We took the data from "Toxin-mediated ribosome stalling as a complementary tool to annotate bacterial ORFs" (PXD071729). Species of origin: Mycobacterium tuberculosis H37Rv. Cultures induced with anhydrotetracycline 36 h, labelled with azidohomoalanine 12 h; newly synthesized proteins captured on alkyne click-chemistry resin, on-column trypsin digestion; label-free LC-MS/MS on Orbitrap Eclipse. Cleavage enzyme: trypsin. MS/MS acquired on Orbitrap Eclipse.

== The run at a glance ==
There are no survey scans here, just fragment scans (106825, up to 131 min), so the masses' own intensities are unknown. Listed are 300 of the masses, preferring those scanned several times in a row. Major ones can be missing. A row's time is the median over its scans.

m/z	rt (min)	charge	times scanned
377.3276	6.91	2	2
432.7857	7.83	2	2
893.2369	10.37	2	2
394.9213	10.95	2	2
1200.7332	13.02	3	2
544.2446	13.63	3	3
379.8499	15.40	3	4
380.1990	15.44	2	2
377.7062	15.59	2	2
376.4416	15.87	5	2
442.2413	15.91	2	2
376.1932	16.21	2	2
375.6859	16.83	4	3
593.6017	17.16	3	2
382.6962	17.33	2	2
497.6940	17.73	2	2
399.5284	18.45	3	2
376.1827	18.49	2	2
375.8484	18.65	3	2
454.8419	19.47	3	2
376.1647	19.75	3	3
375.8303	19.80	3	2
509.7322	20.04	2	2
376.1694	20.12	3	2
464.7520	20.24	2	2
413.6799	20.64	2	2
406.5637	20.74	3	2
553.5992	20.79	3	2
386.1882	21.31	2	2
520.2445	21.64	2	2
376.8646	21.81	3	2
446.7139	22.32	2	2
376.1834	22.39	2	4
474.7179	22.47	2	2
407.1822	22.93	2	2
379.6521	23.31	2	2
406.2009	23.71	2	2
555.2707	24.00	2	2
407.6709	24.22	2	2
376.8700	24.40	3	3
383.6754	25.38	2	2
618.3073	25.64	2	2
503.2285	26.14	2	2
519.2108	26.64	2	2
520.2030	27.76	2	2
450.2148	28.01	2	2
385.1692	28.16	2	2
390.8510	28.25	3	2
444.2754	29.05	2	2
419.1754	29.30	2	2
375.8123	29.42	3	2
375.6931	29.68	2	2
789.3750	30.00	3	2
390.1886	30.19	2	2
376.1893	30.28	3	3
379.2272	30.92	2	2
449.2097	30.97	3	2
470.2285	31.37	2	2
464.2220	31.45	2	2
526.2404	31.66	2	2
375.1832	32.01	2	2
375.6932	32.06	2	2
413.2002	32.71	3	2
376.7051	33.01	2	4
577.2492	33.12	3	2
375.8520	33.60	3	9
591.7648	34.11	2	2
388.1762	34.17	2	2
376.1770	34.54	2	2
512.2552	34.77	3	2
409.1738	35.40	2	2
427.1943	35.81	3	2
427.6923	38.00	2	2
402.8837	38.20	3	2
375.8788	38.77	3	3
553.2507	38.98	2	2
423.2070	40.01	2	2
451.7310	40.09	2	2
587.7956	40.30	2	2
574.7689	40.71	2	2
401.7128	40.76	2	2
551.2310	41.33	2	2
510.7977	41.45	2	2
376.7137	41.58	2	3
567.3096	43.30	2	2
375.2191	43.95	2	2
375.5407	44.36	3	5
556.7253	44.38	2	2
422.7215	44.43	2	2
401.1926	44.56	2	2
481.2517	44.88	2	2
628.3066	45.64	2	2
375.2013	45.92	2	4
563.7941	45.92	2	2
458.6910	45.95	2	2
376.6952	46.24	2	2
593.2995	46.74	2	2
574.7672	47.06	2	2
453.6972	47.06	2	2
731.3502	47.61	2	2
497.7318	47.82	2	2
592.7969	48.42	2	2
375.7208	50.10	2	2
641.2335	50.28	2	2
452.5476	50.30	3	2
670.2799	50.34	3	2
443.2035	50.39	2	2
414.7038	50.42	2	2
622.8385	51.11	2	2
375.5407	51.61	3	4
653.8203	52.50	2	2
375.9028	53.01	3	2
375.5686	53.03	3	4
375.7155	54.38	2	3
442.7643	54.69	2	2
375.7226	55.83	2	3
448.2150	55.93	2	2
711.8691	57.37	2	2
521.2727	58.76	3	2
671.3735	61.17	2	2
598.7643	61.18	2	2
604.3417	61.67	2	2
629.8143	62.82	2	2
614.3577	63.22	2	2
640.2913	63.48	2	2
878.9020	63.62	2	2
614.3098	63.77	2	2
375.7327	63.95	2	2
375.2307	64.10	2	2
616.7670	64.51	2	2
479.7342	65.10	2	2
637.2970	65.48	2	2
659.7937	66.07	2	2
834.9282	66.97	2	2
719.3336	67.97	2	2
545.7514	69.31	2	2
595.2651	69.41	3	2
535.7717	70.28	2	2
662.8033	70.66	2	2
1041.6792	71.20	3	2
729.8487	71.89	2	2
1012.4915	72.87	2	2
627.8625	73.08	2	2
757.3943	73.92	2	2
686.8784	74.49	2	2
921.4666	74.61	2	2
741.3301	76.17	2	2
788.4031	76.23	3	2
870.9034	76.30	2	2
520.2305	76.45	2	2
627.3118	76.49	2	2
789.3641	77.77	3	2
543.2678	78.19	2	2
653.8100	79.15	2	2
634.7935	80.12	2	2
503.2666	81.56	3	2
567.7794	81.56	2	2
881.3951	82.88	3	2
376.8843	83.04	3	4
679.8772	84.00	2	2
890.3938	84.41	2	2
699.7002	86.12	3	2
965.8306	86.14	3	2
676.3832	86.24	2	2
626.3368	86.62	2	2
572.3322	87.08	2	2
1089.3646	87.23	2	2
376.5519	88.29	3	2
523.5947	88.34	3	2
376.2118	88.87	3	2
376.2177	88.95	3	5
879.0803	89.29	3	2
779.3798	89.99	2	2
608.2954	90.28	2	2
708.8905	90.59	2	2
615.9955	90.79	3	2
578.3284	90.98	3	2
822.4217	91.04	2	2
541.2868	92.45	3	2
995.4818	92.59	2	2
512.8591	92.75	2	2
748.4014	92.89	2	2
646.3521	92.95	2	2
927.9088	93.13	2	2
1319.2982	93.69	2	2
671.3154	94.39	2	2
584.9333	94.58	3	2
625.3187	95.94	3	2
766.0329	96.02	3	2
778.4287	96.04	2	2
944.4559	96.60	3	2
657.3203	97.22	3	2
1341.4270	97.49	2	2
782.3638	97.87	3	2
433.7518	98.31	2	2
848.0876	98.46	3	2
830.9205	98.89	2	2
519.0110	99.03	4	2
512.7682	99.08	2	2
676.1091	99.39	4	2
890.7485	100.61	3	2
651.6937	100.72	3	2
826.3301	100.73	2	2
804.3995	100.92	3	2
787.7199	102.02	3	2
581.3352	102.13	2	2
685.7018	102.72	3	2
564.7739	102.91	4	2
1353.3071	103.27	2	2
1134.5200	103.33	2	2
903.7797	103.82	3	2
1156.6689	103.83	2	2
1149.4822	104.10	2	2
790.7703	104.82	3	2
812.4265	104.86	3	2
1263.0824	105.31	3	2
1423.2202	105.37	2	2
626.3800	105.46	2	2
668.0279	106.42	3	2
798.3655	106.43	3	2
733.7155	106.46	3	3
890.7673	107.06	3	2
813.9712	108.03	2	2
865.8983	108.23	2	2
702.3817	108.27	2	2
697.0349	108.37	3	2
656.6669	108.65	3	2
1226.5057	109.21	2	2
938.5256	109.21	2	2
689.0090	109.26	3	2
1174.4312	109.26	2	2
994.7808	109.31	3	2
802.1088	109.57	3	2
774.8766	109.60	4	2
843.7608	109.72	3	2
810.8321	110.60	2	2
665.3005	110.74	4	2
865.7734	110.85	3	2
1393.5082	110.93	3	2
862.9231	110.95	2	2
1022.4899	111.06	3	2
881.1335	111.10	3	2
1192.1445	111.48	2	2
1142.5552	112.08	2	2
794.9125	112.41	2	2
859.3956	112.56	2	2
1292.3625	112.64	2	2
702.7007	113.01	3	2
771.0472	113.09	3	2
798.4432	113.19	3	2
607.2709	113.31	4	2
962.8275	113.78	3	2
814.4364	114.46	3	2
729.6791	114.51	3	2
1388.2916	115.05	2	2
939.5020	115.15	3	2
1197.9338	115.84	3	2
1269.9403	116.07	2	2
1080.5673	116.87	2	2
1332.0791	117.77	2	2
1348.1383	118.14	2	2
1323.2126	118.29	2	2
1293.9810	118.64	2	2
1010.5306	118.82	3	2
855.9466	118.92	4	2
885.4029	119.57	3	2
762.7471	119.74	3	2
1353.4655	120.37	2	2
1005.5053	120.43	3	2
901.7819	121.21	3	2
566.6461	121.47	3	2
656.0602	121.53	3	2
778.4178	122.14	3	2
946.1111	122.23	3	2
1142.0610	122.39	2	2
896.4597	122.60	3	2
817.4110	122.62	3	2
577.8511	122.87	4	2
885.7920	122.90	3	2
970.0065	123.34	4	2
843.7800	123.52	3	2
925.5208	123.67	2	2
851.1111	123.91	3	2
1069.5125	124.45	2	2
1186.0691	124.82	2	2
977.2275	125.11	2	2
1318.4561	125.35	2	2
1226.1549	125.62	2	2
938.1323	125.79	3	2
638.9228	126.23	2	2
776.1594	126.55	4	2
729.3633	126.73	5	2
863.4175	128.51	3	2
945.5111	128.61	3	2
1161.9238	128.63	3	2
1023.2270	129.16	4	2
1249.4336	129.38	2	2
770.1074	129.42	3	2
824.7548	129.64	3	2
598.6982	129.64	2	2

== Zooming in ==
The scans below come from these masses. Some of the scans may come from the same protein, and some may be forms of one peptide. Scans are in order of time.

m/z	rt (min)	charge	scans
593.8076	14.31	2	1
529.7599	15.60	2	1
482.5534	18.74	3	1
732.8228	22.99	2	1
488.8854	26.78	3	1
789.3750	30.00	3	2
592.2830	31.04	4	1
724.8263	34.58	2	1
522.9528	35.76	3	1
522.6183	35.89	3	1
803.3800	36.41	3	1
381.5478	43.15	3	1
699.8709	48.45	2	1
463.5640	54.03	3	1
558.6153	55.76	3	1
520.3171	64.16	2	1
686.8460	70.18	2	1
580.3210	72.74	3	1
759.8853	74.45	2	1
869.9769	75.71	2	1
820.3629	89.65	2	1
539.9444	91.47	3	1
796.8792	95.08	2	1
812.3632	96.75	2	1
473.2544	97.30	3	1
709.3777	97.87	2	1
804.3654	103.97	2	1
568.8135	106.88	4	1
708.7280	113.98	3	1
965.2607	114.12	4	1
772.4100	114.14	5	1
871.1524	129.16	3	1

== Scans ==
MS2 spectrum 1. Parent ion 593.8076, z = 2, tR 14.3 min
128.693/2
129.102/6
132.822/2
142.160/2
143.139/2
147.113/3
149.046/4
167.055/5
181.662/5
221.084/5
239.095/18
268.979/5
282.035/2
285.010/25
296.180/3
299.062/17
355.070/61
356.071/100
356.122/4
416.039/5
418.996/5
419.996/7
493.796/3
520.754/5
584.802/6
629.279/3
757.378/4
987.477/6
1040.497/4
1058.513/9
Matched peaks: 129.102: y1-H2O+ | 147.113: y1+ | 520.754: b10++ | 584.802: precursor-H2O++ | 629.279: y5+ | 987.477: y9+ | 1040.497: b10+ | 1058.513: y10+
Proposed peptides:
* KAGTTVTHEDK (very likely, 90%)
Protein: Succinate--CoA ligase [ADP-forming] subunit alpha (sucD, P9WGC7)

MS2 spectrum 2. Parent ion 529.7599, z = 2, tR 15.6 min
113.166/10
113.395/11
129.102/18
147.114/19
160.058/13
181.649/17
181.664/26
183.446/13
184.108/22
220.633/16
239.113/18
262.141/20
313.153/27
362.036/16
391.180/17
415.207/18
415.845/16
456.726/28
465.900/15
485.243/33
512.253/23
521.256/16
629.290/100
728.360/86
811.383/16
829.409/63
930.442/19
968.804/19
Matched peaks: 129.102: y1-H2O+ | 147.114: y1+ | 239.113: internal TH | 262.141: y2+ | 313.153: b4-H2O+ | 391.180: y3+ | 415.207: y7++ | 456.726: y8-H2O++ | 485.243: y9-H2O++ | 521.256: precursor-NH3++ | 629.290: y5+ | 728.360: y6+ | 829.409: y7+ | 930.442: y8+
Proposed peptides:
* AGTTVTHEDK (near certain, 99%)
Protein: Succinate--CoA ligase [ADP-forming] subunit alpha (sucD, P9WGC7)

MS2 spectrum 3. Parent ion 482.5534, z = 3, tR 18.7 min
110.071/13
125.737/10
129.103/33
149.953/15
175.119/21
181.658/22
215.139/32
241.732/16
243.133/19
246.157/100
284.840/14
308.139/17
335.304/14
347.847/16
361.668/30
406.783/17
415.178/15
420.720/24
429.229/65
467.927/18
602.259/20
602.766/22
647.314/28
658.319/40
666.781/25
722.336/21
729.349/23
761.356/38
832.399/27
Matched peaks: 110.071: H immonium | 175.119: y1+ | 215.139: a2+ | 243.133: b2+ | 246.157: y2+ | 602.259: y12++ | 602.766: y12++ isotope | 647.314: y7+ | 666.781: y13++ | 761.356: y8+ | 832.399: y9+
Proposed peptides:
* IESM[+15.9949]HANGGATDAR (near certain, 99%)
Protein: Possible membrane protein (Rv1230c, O86313)

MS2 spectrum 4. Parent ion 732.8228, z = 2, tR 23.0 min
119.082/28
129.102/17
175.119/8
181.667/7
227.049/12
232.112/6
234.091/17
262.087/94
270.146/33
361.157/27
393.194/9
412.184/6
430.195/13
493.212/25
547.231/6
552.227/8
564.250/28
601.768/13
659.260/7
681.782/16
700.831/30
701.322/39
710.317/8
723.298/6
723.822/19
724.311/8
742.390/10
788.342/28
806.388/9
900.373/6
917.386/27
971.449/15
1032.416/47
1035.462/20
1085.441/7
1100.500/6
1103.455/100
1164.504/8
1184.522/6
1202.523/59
Matched peaks: 175.119: y1+ | 393.194: y3+ | 412.184: b4-H2O+ | 430.195: b4+ | 659.260: b7+ | 700.831: precursor-CH4SO++ | 723.822: precursor-H2O++ | 724.311: precursor-NH3++ | 742.390: y8-CH4SO+ | 806.388: y8+ | 1035.462: y11+ | 1100.500: y12-CH4SO+ | 1164.504: y12+
Proposed peptides:
* GDKEGGDGAAVDAM[+15.9949]R (very likely, 90%)
Protein: Fructose-1,6-bisphosphatase class 2 (glpX, P9WN21)
Another precursor seems to contribute: TC[+57.0215]VADESHAGC[+57.0215]EK/2 at m/z 732.30, with 262.087: b2+ | 361.157: b3+ | 493.212: y4+ | 564.250: y5+ | 788.342: y7+ | 917.386: y8+ | 1032.416: y9+ | 1103.455: y10+ | 1202.523: y11+

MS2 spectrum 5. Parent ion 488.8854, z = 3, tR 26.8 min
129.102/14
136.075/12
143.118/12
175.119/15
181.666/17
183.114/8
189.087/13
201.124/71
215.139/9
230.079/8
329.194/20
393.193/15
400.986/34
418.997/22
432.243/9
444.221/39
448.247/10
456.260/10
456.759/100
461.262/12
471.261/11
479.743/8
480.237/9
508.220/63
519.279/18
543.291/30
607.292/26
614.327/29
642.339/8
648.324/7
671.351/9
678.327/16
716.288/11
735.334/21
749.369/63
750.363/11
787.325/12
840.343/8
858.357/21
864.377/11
Matched peaks: 175.119: y1+ | 230.079: internal GGD | 329.194: y3-CH4SO+ | 393.193: y3+ | 444.221: y4-CH4SO+ | 508.220: y4+ | 543.291: y5-CH4SO+ | 607.292: y5+ | 614.327: y6-CH4SO+ | 678.327: y6+ | 716.288: b8+ | 749.369: y7+ | 787.325: b9+ | 858.357: b10+
Proposed peptides:
* GDKEGGDGAAVDAM[+15.9949]R (very likely, 90%)
Protein: Fructose-1,6-bisphosphatase class 2 (glpX, P9WN21)

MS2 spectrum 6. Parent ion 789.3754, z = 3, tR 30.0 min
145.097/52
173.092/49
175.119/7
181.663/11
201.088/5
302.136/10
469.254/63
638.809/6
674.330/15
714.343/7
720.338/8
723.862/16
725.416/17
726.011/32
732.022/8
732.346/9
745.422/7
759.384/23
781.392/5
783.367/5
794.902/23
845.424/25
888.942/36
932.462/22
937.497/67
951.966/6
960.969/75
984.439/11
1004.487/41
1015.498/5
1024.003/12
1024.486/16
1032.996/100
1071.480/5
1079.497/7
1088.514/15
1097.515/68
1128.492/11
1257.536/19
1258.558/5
Matched peaks: 145.097: a2+ | 173.092: b2+ | 175.119: y1+ | 201.088: internal AE | 302.136: b3+ | 469.254: y8++ | 638.809: y11++ | 674.330: y12++ | 723.862: y13++ | 759.384: y14++ | 783.367: precursor-H2O+++ | 794.902: y15++ | 845.424: y16++ | 888.942: y17++ | 932.462: y18++ | 937.497: y8+ | 951.966: y19-H2O++ | 960.969: y19++ | 1004.487: y20++ | 1024.003: y21-H2O++ | 1024.486: y21-NH3++ | 1032.996: y21++ | 1088.514: y22-H2O++ | 1097.515: y22++
Proposed peptides:
* TAEGSGSSTAAVASHDPSHTRPSR (near certain, 99%)
Protein: Fructose-1,6-bisphosphatase class 2 (glpX, P9WN21)

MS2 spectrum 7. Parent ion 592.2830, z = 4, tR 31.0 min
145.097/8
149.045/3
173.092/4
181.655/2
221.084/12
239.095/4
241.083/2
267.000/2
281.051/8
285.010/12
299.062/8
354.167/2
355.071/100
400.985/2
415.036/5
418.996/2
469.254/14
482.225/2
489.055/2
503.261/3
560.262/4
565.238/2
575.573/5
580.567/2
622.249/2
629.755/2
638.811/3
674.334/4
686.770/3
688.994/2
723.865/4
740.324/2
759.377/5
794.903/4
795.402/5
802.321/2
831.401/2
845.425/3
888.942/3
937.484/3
Same neutral mass as scan 6, in a different charge state. The peaks in common include that scan's y8++, y11++, y12++, y13++, y14++, y15++, y16++ and y17++.
Matched peaks: 145.097: a2+ | 173.092: b2+ | 469.254: y8++ | 638.811: y11++ | 674.334: y12++ | 688.994: y21+++ | 723.865: y13++ | 759.377: y14++ | 794.903: y15++ | 795.402: y15++ isotope | 845.425: y16++ | 888.942: y17++ | 937.484: y8+
Proposed peptides:
* TAEGSGSSTAAVASHDPSHTRPSR (very likely, 90%)
Protein: Fructose-1,6-bisphosphatase class 2 (glpX, P9WN21)

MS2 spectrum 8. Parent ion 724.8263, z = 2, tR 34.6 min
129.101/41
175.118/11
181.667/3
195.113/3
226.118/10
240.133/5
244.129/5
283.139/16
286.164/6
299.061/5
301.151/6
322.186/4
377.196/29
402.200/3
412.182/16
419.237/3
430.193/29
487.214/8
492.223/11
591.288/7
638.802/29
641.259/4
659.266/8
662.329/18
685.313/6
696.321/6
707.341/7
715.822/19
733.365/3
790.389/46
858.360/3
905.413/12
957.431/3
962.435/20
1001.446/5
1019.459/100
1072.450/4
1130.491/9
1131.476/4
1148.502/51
Against scan 4, the neutral mass is about 15.99 Da lighter. Recurring here: that scan's b4+, b7+ and y1+. Moved by the same mass: that scan's y3+ to 377.196, y8+ to 790.389, y11+ to 1019.459, y12+ to 1148.502.
Matched peaks: 175.118: y1+ | 244.129: internal DK | 283.139: b3-H2O+ | 301.151: b3+ | 377.196: y3+ | 402.200: a4+ | 412.182: b4-H2O+ | 430.193: b4+ | 487.214: b5+ | 492.223: y4+ | 591.288: y5+ | 638.802: y13++ | 641.259: b7-H2O+ | 659.266: b7+ | 662.329: y6+ | 696.321: y14++ | 715.822: precursor-H2O++ | 733.365: y7+ | 790.389: y8+ | 858.360: b10+ | 905.413: y9+ | 957.431: b11+ | 962.435: y10+ | 1001.446: y11-H2O+ | 1019.459: y11+ | 1072.450: b12+ | 1130.491: y12-H2O+ | 1131.476: y12-NH3+ | 1148.502: y12+
Proposed peptides:
* GDKEGGDGAAVDAMR (near certain, 99%)
Protein: Fructose-1,6-bisphosphatase class 2 (glpX, P9WN21)

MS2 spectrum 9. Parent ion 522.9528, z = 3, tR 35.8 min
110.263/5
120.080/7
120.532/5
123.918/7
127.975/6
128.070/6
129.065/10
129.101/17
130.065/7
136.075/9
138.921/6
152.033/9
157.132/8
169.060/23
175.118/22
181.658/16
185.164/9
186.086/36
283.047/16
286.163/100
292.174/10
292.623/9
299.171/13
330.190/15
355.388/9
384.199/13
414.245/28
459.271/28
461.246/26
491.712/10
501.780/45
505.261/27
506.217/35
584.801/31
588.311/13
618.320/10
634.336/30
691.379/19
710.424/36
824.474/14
Matched peaks: 169.060: b2-NH3+ | 175.118: y1+ | 186.086: b2+ | 299.171: b3+ | 414.245: y4+ | 584.801: y11++ | 634.336: y12++ | 710.424: y7+ | 824.474: y8+
Proposed peptides:
* GQIVSEQNPAKPAAR picked at isotope +1 (near certain, 99%)
Protein: Cell division protein FtsQ (ftsQ, P9WNA1)

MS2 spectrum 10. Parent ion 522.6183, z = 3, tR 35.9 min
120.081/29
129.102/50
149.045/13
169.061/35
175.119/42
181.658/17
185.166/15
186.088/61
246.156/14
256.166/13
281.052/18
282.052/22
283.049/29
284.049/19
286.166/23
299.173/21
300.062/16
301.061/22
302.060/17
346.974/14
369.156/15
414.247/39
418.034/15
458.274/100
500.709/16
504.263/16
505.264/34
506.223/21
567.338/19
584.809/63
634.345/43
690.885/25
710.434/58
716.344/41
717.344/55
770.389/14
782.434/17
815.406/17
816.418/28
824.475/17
Matched peaks: 169.061: b2-NH3+ | 175.119: y1+ | 186.088: b2+ | 246.156: y2+ | 299.173: b3+ | 414.247: y4+ | 584.809: y11++ | 634.345: y12++ | 690.885: y13++ | 710.434: y7+ | 824.475: y8+
Proposed peptides:
* GQIVSEQNPAKPAAR (near certain, 99%)
Protein: Cell division protein FtsQ (ftsQ, P9WNA1)

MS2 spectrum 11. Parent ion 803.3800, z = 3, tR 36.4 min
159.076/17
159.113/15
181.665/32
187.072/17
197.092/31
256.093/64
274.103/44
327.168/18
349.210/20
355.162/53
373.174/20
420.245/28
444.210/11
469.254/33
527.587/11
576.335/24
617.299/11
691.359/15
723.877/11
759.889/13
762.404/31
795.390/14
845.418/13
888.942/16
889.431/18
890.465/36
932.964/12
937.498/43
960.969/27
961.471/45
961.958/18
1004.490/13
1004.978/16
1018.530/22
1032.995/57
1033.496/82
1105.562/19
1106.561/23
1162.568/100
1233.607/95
Compared with scan 6, the neutral mass is about 42.01 Da heavier. Shared peaks include that scan's y8+, y8++, y16++, y17++, y19++, y20++ and y21++.
Matched peaks: 197.092: b2-H2O+ | 469.254: y8++ | 845.418: y16++ | 888.942: y17++ | 937.498: y8+ | 960.969: y19++ | 961.471: y19++ isotope | 1004.490: y20++ | 1032.995: y21++ | 1033.496: y21++ isotope
Proposed peptides:
* [+42.0106]-TAEGSGSSTAAVASHDPSHTRPSR (very likely, 90%)
Protein: Fructose-1,6-bisphosphatase class 2 (glpX, P9WN21)
Another precursor seems to contribute: DASVAGSQQADGVATTK/2 at m/z 803.39, with 187.072: b2+ | 274.103: b3+ | 349.210: y3+ | 373.174: b4+ | 420.245: y4+ | 444.210: b5+ | 576.335: y6+ | 691.359: y7+ | 762.404: y8+ | 890.465: y9+ | 1162.568: y12+ | 1233.607: y13+

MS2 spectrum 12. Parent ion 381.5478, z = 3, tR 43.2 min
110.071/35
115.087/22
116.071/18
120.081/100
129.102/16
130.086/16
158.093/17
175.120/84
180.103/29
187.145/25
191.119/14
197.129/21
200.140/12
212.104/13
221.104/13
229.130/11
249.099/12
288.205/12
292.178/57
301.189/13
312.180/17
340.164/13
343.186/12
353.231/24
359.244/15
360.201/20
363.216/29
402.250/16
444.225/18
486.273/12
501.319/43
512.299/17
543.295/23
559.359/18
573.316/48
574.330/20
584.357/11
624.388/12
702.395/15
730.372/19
Matched peaks: 158.093: y1-NH3+ | 175.120: y1+ | 212.104: b3-H2O+ | 229.130: y2-NH3+ | 340.164: b4-H2O+ | 360.201: y3+ | 573.316: y6+
Proposed peptides:
* AGTQIVGGVNAR (very likely, 90%)
Protein: Succinate--CoA ligase [ADP-forming] subunit alpha (sucD, P9WGC7)

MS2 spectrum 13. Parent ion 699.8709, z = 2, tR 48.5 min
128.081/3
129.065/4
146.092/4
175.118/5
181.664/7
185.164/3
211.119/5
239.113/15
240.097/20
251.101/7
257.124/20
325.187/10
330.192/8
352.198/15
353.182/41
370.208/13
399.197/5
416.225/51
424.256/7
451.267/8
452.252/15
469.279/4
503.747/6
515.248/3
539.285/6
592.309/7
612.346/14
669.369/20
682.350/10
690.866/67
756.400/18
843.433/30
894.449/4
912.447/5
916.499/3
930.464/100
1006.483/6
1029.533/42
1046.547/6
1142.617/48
Matched peaks: 175.118: y1+ | 239.113: b2-H2O+ | 240.097: b2-NH3+ | 257.124: b2+ | 352.198: b3-H2O+ | 353.182: b3-NH3+ | 370.208: b3+ | 399.197: y4-NH3+ | 416.225: y4+ | 451.267: b4-H2O+ | 452.252: b4-NH3+ | 469.279: b4+ | 539.285: b5-NH3+ | 612.346: y6+ | 669.369: y7+ | 690.866: precursor-H2O++ | 756.400: y8+ | 843.433: y9+ | 912.447: y10-H2O+ | 930.464: y10+ | 1029.533: y11+ | 1142.617: y12+
Proposed peptides:
* QQLVSSSGPVPSGR (near certain, 99%)
Protein: Possible arylsulfatase AtsA (Aryl-sulfate sulphohydrolase) (Arylsulphatase) (atsA, P95059)

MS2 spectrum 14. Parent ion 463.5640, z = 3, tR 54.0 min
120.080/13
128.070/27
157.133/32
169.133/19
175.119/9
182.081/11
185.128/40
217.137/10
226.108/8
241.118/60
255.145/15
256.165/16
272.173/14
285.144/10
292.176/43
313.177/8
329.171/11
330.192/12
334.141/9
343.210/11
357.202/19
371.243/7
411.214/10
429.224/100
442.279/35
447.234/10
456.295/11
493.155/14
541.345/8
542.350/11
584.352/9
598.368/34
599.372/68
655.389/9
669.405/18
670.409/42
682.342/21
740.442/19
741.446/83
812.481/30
Matched peaks: 175.119: y1+ | 255.145: y2-NH3+ | 272.173: y2+ | 343.210: y3+ | 456.295: y4+ | 493.155: b5+ | 584.352: y5+ | 655.389: y6+
Proposed peptides:
* C[+57.0215]M[+15.9949]GGAIQAQLAPR (very likely, 90%)
Protein: Fructose-1,6-bisphosphatase class 2 (glpX, P9WN21)
Another precursor seems to contribute: LAAAGVAVPR/2 at m/z 462.79, with 185.128: b2+ | 256.165: b3+ | 371.243: y3+ | 442.279: y4+ | 541.345: y5+ | 598.368: y6+ | 669.405: y7+ | 740.442: y8+

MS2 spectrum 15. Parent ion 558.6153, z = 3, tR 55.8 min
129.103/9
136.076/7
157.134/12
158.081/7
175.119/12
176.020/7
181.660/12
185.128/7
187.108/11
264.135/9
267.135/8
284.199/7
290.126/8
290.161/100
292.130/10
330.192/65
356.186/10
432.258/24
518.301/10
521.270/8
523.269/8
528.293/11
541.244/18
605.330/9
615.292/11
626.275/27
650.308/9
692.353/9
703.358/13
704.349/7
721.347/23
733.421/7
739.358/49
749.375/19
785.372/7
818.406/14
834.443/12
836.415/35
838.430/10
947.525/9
Matched peaks: 129.103: y1-H2O+ | 284.199: internal AIV | 518.301: y6+ | 605.330: y7+ | 626.275: b7+ | 692.353: y8+ | 721.347: b8-H2O+ | 739.358: b8+ | 749.375: y9+ | 818.406: y10-H2O+ | 836.415: y10+ | 838.430: b9+
Proposed peptides:
* TMGHAGAIVSGSSGTAAAK (very likely, 90%)
Protein: Succinate--CoA ligase [ADP-forming] subunit alpha (sucD, P9WGC7)

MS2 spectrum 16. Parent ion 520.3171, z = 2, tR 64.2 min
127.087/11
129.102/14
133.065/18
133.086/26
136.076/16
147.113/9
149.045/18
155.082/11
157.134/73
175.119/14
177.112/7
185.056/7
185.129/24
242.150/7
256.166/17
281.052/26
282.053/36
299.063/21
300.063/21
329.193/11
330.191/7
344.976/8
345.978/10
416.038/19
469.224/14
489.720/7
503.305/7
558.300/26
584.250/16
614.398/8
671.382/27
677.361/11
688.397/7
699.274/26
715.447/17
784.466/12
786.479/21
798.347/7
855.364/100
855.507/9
Matched peaks: 157.134: a2+ | 175.119: y1+ | 185.129: b2+ | 256.166: b3+ | 329.193: y3+ | 558.300: y5+ | 671.382: y6+ | 784.466: y7+ | 855.507: y8+
Proposed peptides:
* LAALLTQPGR (near certain, 99%)
Protein: Cell division protein FtsQ (ftsQ, P9WNA1)
Another precursor seems to contribute: AIGVDDYMR/2 at m/z 520.25, with 242.150: b3+ | 469.224: y3+ | 584.250: y4+ | 699.274: y5+ | 798.347: y6+ | 855.364: y7+

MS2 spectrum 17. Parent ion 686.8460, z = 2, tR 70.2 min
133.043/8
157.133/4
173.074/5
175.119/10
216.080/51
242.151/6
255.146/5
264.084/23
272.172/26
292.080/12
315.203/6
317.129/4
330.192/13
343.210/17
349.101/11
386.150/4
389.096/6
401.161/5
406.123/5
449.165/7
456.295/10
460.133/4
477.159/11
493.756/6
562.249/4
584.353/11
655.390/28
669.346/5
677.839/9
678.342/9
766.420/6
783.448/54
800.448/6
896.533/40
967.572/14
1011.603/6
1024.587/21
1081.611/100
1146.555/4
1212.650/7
Compared with scan 14, the neutral mass is about 15.99 Da lighter. Recurring here: scan 14's y1+, y2+, y3+, y4+, y5+ and y6+. Moved by the same mass: that scan's b5+ to 477.159.
Matched peaks: 133.043: a1+ | 175.119: y1+ | 242.151: internal IQ | 255.146: y2-NH3+ | 264.084: a2+ | 272.172: y2+ | 292.080: b2+ | 317.129: internal MGGA | 343.210: y3+ | 349.101: b3+ | 406.123: b4+ | 449.165: a5+ | 456.295: y4+ | 477.159: b5+ | 584.353: y5+ | 655.390: y6+ | 677.839: precursor-H2O++ | 678.342: precursor-H2O++ isotope | 766.420: y7-NH3+ | 783.448: y7+ | 896.533: y8+ | 967.572: y9+ | 1024.587: y10+ | 1081.611: y11+ | 1212.650: y12+
Proposed peptides:
* C[+57.0215]MGGAIQAQLAPR (near certain, 99%)
Protein: Fructose-1,6-bisphosphatase class 2 (glpX, P9WN21)

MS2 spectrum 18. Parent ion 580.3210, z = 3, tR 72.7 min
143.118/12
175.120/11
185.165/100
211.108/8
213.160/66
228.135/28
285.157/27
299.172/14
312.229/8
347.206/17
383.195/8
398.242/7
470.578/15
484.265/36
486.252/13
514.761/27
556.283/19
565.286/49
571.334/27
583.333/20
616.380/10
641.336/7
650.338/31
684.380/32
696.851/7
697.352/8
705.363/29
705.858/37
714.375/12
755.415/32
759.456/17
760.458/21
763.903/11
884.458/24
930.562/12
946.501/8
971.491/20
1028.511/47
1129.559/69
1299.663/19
Matched peaks: 175.120: y1+ | 185.165: a2+ | 213.160: b2+ | 228.135: internal VQ | 285.157: internal VQG | 299.172: internal QGI | 312.229: b3+ | 347.206: y3+ | 398.242: internal IVQG | 484.265: y4+ | 486.252: y9++ | 514.761: y10++ | 556.283: y11-H2O++ | 565.286: y11++ | 583.333: y5+ | 641.336: y13-H2O++ | 650.338: y13++ | 684.380: y6+ | 705.363: y14-H2O++ | 705.858: y14-NH3++ | 714.375: y14++ | 755.415: y7+ | 763.903: y15++ | 884.458: y8+ | 971.491: y9+ | 1028.511: y10+ | 1129.559: y11+ | 1299.663: y13+
Proposed peptides:
* VIVQGITGSEATVHTAR (near certain, 99%)
Protein: Succinate--CoA ligase [ADP-forming] subunit alpha (sucD, P9WGC7)

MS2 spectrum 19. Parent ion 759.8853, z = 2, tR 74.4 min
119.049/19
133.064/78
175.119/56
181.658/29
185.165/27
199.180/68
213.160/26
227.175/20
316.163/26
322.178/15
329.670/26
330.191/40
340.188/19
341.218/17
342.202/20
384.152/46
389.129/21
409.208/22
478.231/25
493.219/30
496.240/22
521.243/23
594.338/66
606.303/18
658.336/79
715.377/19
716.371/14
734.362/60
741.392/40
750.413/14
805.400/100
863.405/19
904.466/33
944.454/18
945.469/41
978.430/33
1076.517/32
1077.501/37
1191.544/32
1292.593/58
Matched peaks: 175.119: y1+ | 199.180: a2+ | 227.175: b2+ | 389.129: internal TDGD | 493.219: y4+ | 606.303: y5+ | 734.362: y7+ | 805.400: y8+ | 904.466: y9+ | 1076.517: y11+ | 1191.544: y12+ | 1292.593: y13+
Proposed peptides:
* LITDGDVAGAISAC[+57.0215]R (near certain, 99%)
Protein: Fructose-1,6-bisphosphatase class 2 (glpX, P9WN21)

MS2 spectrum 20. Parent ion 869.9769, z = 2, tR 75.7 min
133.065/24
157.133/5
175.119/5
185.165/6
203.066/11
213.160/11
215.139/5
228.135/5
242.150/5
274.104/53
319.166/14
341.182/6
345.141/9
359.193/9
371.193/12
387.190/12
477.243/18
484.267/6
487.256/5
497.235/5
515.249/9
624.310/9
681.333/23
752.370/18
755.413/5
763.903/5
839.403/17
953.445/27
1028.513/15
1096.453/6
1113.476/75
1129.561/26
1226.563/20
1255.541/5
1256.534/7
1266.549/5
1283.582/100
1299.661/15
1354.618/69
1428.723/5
Same neutral mass as scan 18, at another charge, but 3 min later. Shared peaks include scan 18's b2+, y1+, y4+, y7+, y10+, y11+, y13+ and y15++.
Matched peaks: 175.119: y1+ | 185.165: a2+ | 213.160: b2+ | 477.243: y9-H2O++ | 484.267: y4+ | 755.413: y7+ | 763.903: y15++ | 1028.513: y10+ | 1129.561: y11+ | 1299.661: y13+
Proposed peptides:
* VIVQGITGSEATVHTAR (very likely, 90%)
Protein: Succinate--CoA ligase [ADP-forming] subunit alpha (sucD, P9WGC7)
Another precursor seems to contribute: SDAIAGLC[+57.0215]NSAGFGTSGR/2 at m/z 870.90, with 203.066: b2+ | 274.104: b3+ | 387.190: b4+ | 515.249: b6+ | 624.310: y6+ | 681.333: y7+ | 752.370: y8+ | 839.403: y9+ | 953.445: y10+ | 1113.476: y11+ | 1226.563: y12+ | 1283.582: y13+ | 1354.618: y14+

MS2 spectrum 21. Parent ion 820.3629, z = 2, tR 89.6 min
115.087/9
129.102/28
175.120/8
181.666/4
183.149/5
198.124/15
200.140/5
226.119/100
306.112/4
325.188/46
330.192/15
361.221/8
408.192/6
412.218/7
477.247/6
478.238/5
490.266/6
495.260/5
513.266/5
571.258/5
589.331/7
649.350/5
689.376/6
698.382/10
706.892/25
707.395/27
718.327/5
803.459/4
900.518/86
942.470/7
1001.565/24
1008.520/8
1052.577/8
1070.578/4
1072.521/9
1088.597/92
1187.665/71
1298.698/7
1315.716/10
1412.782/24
Matched peaks: 129.102: y1-H2O+ | 306.112: b3+ | 408.192: y3+ | 571.258: y4+ | 718.327: y5+ | 1008.520: y9-CH4SO+ | 1072.521: y9+
Proposed peptides:
* GTM[+15.9949]FDPSAVFYM[+15.9949]NK (very likely, 90%)
Protein: Fructose-1,6-bisphosphatase class 2 (glpX, P9WN21)
Another precursor seems to contribute: KVPQVSTPTLVEVSR/2 at m/z 820.47, with 175.120: y1+ | 361.221: y3+ | 490.266: y4+ | 589.331: y5+ | 900.518: y8+ | 1001.565: y9+ | 1088.597: y10+ | 1187.665: y11+ | 1412.782: y13+

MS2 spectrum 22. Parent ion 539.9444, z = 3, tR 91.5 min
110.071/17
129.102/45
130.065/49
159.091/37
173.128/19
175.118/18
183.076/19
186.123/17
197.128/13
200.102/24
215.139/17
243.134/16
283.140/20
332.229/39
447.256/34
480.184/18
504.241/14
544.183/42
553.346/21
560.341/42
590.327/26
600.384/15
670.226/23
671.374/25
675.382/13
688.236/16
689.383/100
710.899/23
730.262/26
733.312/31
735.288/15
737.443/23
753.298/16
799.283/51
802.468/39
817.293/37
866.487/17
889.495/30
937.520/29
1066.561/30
Matched peaks: 175.118: y1+ | 504.241: y4+ | 733.312: y7+
Proposed peptides:
* LIVM[+15.9949]IGEIGGDAEER (toss-up, 60%)
Protein: Succinate--CoA ligase [ADP-forming] subunit alpha (sucD, P9WGC7), if the peptide is right
Another precursor seems to contribute: HM[+15.9949]GSDWSIEIDGKK/3 at m/z 540.26, with 332.229: y3+ | 447.256: y4+ | 544.183: b5+ | 560.341: y5+ | 689.383: y6+ | 730.262: b6+ | 802.468: y7+ | 817.293: b7+ | 889.495: y8+

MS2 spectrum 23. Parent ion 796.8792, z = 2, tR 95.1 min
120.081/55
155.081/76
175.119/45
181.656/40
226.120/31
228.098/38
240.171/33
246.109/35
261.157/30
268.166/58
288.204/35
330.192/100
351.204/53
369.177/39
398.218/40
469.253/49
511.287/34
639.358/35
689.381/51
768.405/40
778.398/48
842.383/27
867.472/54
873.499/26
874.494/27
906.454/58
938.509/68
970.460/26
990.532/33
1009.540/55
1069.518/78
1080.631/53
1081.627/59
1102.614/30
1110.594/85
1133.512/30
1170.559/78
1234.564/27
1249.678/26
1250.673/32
Matched peaks: 120.081: F immonium | 175.119: y1+ | 228.098: b3-H2O+ | 246.109: b3+ | 288.204: y2+ | 842.383: y6+ | 906.454: y7-CH4SO+ | 970.460: y7+ | 1069.518: y8-CH4SO+ | 1133.512: y8+ | 1170.559: y9-CH4SO+ | 1234.564: y9+
Proposed peptides:
* SGTLTYQM[+15.9949]MFELR (toss-up, 55%)
* SGTLTYQMM[+15.9949]FELR (toss-up, 45%)
Positional isomers that this scan does not fully resolve.
Protein: Succinate--CoA ligase [ADP-forming] subunit alpha (sucD, P9WGC7)

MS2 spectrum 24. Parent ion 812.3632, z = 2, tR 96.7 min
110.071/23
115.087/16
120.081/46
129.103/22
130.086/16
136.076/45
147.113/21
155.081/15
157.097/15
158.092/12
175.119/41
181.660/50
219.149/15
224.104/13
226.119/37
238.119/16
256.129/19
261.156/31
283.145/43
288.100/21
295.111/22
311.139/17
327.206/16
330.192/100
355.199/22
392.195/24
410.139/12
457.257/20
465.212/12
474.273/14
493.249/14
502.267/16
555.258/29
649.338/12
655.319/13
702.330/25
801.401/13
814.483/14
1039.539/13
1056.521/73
Against scan 21, the neutral mass is about 16.00 Da lighter. Moved by the same mass: that scan's y3+ to 392.195, y4+ to 555.258, y5+ to 702.330, y9+ to 1056.521.
Matched peaks: 120.081: F immonium | 129.103: y1-H2O+ | 130.086: y1-NH3+ | 136.076: Y immonium | 147.113: y1+ | 238.119: internal PSA-H2O | 256.129: internal PSA | 261.156: y2+ | 288.100: b3-H2O+ | 355.199: internal PSAV | 392.195: y3+ | 410.139: internal M[+15.9949]FD | 502.267: internal PSAVF | 555.258: y4+ | 702.330: y5+ | 801.401: y6+ | 1056.521: y9+
Proposed peptides:
* GTM[+15.9949]FDPSAVFYMNK (near certain, 99%)
Protein: Fructose-1,6-bisphosphatase class 2 (glpX, P9WN21)

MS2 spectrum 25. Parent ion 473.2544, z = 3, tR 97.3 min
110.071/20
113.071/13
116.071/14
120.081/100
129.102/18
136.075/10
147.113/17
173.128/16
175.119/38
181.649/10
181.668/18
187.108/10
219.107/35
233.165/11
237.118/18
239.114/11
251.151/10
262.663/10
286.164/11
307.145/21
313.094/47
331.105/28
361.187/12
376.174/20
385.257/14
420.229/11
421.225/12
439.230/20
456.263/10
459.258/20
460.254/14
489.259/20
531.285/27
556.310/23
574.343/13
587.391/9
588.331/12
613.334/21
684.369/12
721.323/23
Matched peaks: 175.119: y1+ | 361.187: y3+ | 460.254: y4+ | 531.285: y5+ | 556.310: y11-NH3++
Proposed peptides:
* GMTNAISVLAVADR (very likely, 90%)
Protein: Fructose-1,6-bisphosphatase class 2 (glpX, P9WN21)

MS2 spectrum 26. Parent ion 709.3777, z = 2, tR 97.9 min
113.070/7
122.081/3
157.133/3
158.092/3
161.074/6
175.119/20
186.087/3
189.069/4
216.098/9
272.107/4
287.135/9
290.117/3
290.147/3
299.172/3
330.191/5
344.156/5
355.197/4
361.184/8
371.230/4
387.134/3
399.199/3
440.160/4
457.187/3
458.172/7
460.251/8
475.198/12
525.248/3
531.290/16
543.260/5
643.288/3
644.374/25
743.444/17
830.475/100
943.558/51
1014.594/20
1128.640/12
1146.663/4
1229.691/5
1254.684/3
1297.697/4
Same neutral mass as scan 25, at another charge. Shared peaks include that scan's y1+, y3+, y4+ and y5+.
Matched peaks: 158.092: y1-NH3+ | 161.074: a2+ | 175.119: y1+ | 186.087: internal NA | 189.069: b2+ | 216.098: internal TN | 272.107: b3-H2O+ | 287.135: internal TNA | 290.117: b3+ | 290.147: y2+ | 299.172: internal NAI | 344.156: y3-NH3+ | 361.184: y3+ | 371.230: internal AISV | 387.134: b4-NH3+ | 457.187: b5-H2O+ | 458.172: b5-NH3+ | 460.251: y4+ | 475.198: b5+ | 531.290: y5+ | 644.374: y6+ | 743.444: y7+ | 830.475: y8+ | 943.558: y9+ | 1014.594: y10+ | 1128.640: y11+ | 1229.691: y12+
Proposed peptides:
* GMTNAISVLAVADR (near certain, 99%)
Protein: Fructose-1,6-bisphosphatase class 2 (glpX, P9WN21)

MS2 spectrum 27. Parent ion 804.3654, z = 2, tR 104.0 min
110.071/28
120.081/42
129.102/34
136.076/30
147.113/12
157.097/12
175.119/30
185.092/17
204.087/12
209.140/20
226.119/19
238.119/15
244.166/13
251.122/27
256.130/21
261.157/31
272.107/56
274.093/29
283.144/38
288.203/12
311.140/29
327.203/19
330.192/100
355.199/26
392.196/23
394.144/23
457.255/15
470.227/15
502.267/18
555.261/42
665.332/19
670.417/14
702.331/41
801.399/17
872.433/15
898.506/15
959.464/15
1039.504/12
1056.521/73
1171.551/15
Relative to scan 24, the neutral mass is about 16.00 Da lighter. Recurring here: that scan's y1+, y2+, y3+, y4+, y5+, y6+ and y9+.
Matched peaks: 120.081: F immonium | 129.102: y1-H2O+ | 136.076: Y immonium | 147.113: y1+ | 157.097: internal PS-CO | 185.092: internal PS | 238.119: internal PSA-H2O | 256.130: internal PSA | 261.157: y2+ | 272.107: b3-H2O+ | 283.144: internal FY-CO | 311.140: internal FY | 355.199: internal PSAV | 392.196: y3+ | 394.144: internal MFD | 502.267: internal PSAVF | 555.261: y4+ | 665.332: internal PSAVFY | 702.331: y5+ | 801.399: y6+ | 872.433: y7+ | 959.464: y8+ | 1039.504: y9-NH3+ | 1056.521: y9+ | 1171.551: y10+
Proposed peptides:
* GTMFDPSAVFYMNK (near certain, 99%)
Protein: Fructose-1,6-bisphosphatase class 2 (glpX, P9WN21)

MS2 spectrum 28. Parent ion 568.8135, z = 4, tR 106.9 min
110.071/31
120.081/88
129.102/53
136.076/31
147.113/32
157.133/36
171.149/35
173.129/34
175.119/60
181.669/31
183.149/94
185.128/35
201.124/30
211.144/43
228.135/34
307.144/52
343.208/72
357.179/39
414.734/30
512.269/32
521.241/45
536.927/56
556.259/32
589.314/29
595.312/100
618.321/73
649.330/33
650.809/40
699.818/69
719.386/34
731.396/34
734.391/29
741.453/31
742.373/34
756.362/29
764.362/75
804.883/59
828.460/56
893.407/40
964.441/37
Matched peaks: 110.071: H immonium | 157.133: a2+ | 175.119: y1+ | 185.128: b2+ | 414.734: y7++ | 618.321: y5+ | 828.460: y7+
Proposed peptides:
* IAVGPDAAHVLDITAPISENIR (toss-up, 60%)
Protein: Fructose-1,6-bisphosphatase class 2 (glpX, P9WN21), if the peptide is right

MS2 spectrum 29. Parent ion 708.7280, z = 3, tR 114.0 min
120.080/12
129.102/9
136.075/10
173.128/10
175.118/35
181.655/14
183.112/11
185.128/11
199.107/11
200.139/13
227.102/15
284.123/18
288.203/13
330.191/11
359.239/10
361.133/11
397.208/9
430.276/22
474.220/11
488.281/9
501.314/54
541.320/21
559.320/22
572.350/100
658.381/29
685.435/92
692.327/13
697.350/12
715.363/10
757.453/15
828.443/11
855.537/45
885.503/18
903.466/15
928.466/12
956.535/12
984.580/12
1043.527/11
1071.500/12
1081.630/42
Matched peaks: 175.118: y1+ | 185.128: internal LA | 199.107: internal TP | 227.102: internal PE | 284.123: internal PEG | 288.203: y2+ | 359.239: y3+ | 361.133: b4+ | 397.208: internal PEGI | 430.276: y4+ | 474.220: b5+ | 501.314: y5+ | 541.320: y11++ | 572.350: y6+ | 685.435: y7+ | 697.350: b8-H2O+ | 715.363: b8+ | 828.443: b9+ | 855.537: y9+ | 984.580: y10+ | 1043.527: b12+ | 1081.630: y11+
Proposed peptides:
* SGTDLLAGIGGTPEGIIAAAAIR (near certain, 99%)
Protein: Fructose-1,6-bisphosphatase class 2 (glpX, P9WN21)

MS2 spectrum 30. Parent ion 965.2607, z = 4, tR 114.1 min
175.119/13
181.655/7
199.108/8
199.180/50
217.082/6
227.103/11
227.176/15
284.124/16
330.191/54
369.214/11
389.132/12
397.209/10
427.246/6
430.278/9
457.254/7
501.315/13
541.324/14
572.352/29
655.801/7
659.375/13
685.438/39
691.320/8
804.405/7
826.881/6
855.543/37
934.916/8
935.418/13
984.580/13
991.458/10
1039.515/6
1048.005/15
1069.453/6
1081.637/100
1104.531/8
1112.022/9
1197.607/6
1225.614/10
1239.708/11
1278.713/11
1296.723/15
Relative to scan 29, this peptide measures about 1733.85 Da heavier. Recurring here: scan 29's y4+, y5+, y6+, y7+, y9+, y10+, y11+ and y11++.
Matched peaks: 175.119: y1+ | 199.108: internal TP | 199.180: a2+ | 217.082: internal TD | 227.103: internal PE | 227.176: b2+ | 284.124: internal PEG | 389.132: internal TDGD | 397.209: internal PEGI | 430.278: y4+ | 501.315: y5+ | 541.324: y11++ | 572.352: y6+ | 685.438: y7+ | 855.543: y9+ | 984.580: y10+ | 1048.005: b21++ | 1081.637: y11+ | 1104.531: b22++ | 1239.708: y13+ | 1278.713: y14-H2O+ | 1296.723: y14+
Proposed peptides:
* LITDGDVAGAISAC[+57.0215]RPHSGTDLLAGIGGTPEGIIAAAAIR (very likely, 90%)
Protein: Fructose-1,6-bisphosphatase class 2 (glpX, P9WN21)

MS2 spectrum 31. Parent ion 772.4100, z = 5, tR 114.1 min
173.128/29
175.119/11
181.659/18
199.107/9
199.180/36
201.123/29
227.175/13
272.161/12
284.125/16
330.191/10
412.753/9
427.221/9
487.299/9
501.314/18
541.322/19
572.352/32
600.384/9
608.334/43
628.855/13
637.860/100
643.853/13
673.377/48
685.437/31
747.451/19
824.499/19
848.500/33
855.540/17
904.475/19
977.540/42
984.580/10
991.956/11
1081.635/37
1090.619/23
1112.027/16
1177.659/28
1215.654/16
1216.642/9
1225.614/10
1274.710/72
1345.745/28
The same neutral mass as scan 30, at another charge and at about the same time. The peaks in common include that scan's y1+, y5+, y6+, y7+, y9+, y10+, y11+ and y11++.
Matched peaks: 175.119: y1+ | 199.180: a2+ | 227.175: b2+ | 272.161: internal AIS | 284.125: internal PEG | 501.314: y5+ | 541.322: y11++ | 572.352: y6+ | 685.437: y7+ | 855.540: y9+ | 984.580: y10+ | 1081.635: y11+
Proposed peptides:
* LITDGDVAGAISAC[+57.0215]RPHSGTDLLAGIGGTPEGIIAAAAIR (toss-up, 60%)
Protein: Fructose-1,6-bisphosphatase class 2 (glpX, P9WN21), if the peptide is right

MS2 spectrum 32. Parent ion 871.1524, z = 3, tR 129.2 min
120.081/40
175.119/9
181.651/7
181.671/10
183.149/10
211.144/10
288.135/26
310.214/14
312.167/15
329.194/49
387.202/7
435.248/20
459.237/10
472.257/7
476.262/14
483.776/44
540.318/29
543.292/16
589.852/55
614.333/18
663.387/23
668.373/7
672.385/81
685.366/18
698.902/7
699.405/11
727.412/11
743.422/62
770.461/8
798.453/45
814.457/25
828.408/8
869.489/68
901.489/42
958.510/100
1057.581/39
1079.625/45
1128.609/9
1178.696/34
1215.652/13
Matched peaks: 120.081: F immonium | 175.119: y1+ | 183.149: internal PL-CO | 211.144: internal PL | 310.214: internal PLV | 312.167: y3-NH3+ | 329.194: y3+ | 387.202: b4+ | 459.237: y4-NH3+ | 472.257: internal PAFGV | 476.262: y4+ | 543.292: b6+ | 614.333: b7+ | 672.385: y6+ | 685.366: b8+ | 743.422: y7+ | 770.461: a9+ | 798.453: b9+ | 814.457: y8+ | 869.489: b10+ | 901.489: y9+ | 958.510: y10+ | 1057.581: y11+ | 1079.625: b12+ | 1128.609: y12+ | 1178.696: b13+ | 1215.652: y13+
Proposed peptides:
* APAFGVAAIAPLVFASAVGSAAPVFPGR (very likely, 95%)
Protein: Possible membrane protein (Rv1230c, O86313)

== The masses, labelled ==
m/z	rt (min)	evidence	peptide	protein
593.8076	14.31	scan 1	KAGTTVTHEDK	sucD
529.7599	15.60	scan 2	AGTTVTHEDK	sucD
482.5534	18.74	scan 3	IESM[+15.9949]HANGGATDAR	Possible membrane protein (O86313)
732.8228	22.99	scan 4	GDKEGGDGAAVDAM[+15.9949]R	glpX
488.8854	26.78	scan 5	GDKEGGDGAAVDAM[+15.9949]R	glpX
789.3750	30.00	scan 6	TAEGSGSSTAAVASHDPSHTRPSR	glpX
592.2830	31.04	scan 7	TAEGSGSSTAAVASHDPSHTRPSR	glpX
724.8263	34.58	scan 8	GDKEGGDGAAVDAMR	glpX
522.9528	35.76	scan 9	GQIVSEQNPAKPAAR picked at isotope +1	ftsQ
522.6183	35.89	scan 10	GQIVSEQNPAKPAAR	ftsQ
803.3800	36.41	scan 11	[+42.0106]-TAEGSGSSTAAVASHDPSHTRPSR	glpX
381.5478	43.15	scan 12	AGTQIVGGVNAR	sucD
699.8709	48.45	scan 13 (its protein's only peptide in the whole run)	QQLVSSSGPVPSGR	atsA (rests on one peptide)
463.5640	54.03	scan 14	C[+57.0215]M[+15.9949]GGAIQAQLAPR	glpX
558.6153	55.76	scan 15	TMGHAGAIVSGSSGTAAAK	sucD
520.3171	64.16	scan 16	LAALLTQPGR	ftsQ
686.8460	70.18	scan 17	C[+57.0215]MGGAIQAQLAPR	glpX
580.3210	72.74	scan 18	VIVQGITGSEATVHTAR	sucD
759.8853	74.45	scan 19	LITDGDVAGAISAC[+57.0215]R	glpX
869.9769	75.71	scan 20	VIVQGITGSEATVHTAR	sucD
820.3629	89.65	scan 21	GTM[+15.9949]FDPSAVFYM[+15.9949]NK	glpX
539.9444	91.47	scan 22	LIVM[+15.9949]IGEIGGDAEER (uncertain)	sucD, if the peptide is right
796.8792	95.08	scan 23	SGTLTYQM[+15.9949]MFELR (site uncertain)	sucD
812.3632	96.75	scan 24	GTM[+15.9949]FDPSAVFYMNK	glpX
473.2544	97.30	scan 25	GMTNAISVLAVADR	glpX
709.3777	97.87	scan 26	GMTNAISVLAVADR	glpX
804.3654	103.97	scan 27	GTMFDPSAVFYMNK	glpX
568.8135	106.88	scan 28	IAVGPDAAHVLDITAPISENIR (uncertain)	glpX, if the peptide is right
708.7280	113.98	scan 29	SGTDLLAGIGGTPEGIIAAAAIR	glpX
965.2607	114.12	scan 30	LITDGDVAGAISAC[+57.0215]RPHSGTDLLAGIGGTPEGIIAAAAIR	glpX
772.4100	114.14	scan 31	LITDGDVAGAISAC[+57.0215]RPHSGTDLLAGIGGTPEGIIAAAAIR (uncertain)	glpX, if the peptide is right
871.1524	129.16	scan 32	APAFGVAAIAPLVFASAVGSAAPVFPGR	Possible membrane protein (O86313)

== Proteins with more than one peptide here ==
- Scans 1, 2, 12, 15, 18, 20 and 23: 6 peptides of Succinate--CoA ligase [ADP-forming] subunit alpha (sucD, P9WGC7). These scans cover residues 14-30, 34-56, 168-180 and 256-274 of its 303 residues. Scan 22 may belong here too.
- Scans 3 and 32: 2 peptides of Possible membrane protein (Rv1230c, O86313). These scans cover residues 26-53 and 148-161 of its 411 residues.
- Scans 4, 5, 6, 7, 8, 11, 14, 17, 19, 21, 24, 25, 26, 27, 29 and 30: 8 peptides of Fructose-1,6-bisphosphatase class 2 (glpX, P9WN21). These scans cover residues 2-25, 55-69, 124-151 and 212-264 of its 362 residues. Scans 28 and 31 may belong here too.
- Scans 9, 10 and 16: 2 peptides of Cell division protein FtsQ (ftsQ, P9WNA1). These scans cover residues 78-92 and 292-301 of its 314 residues.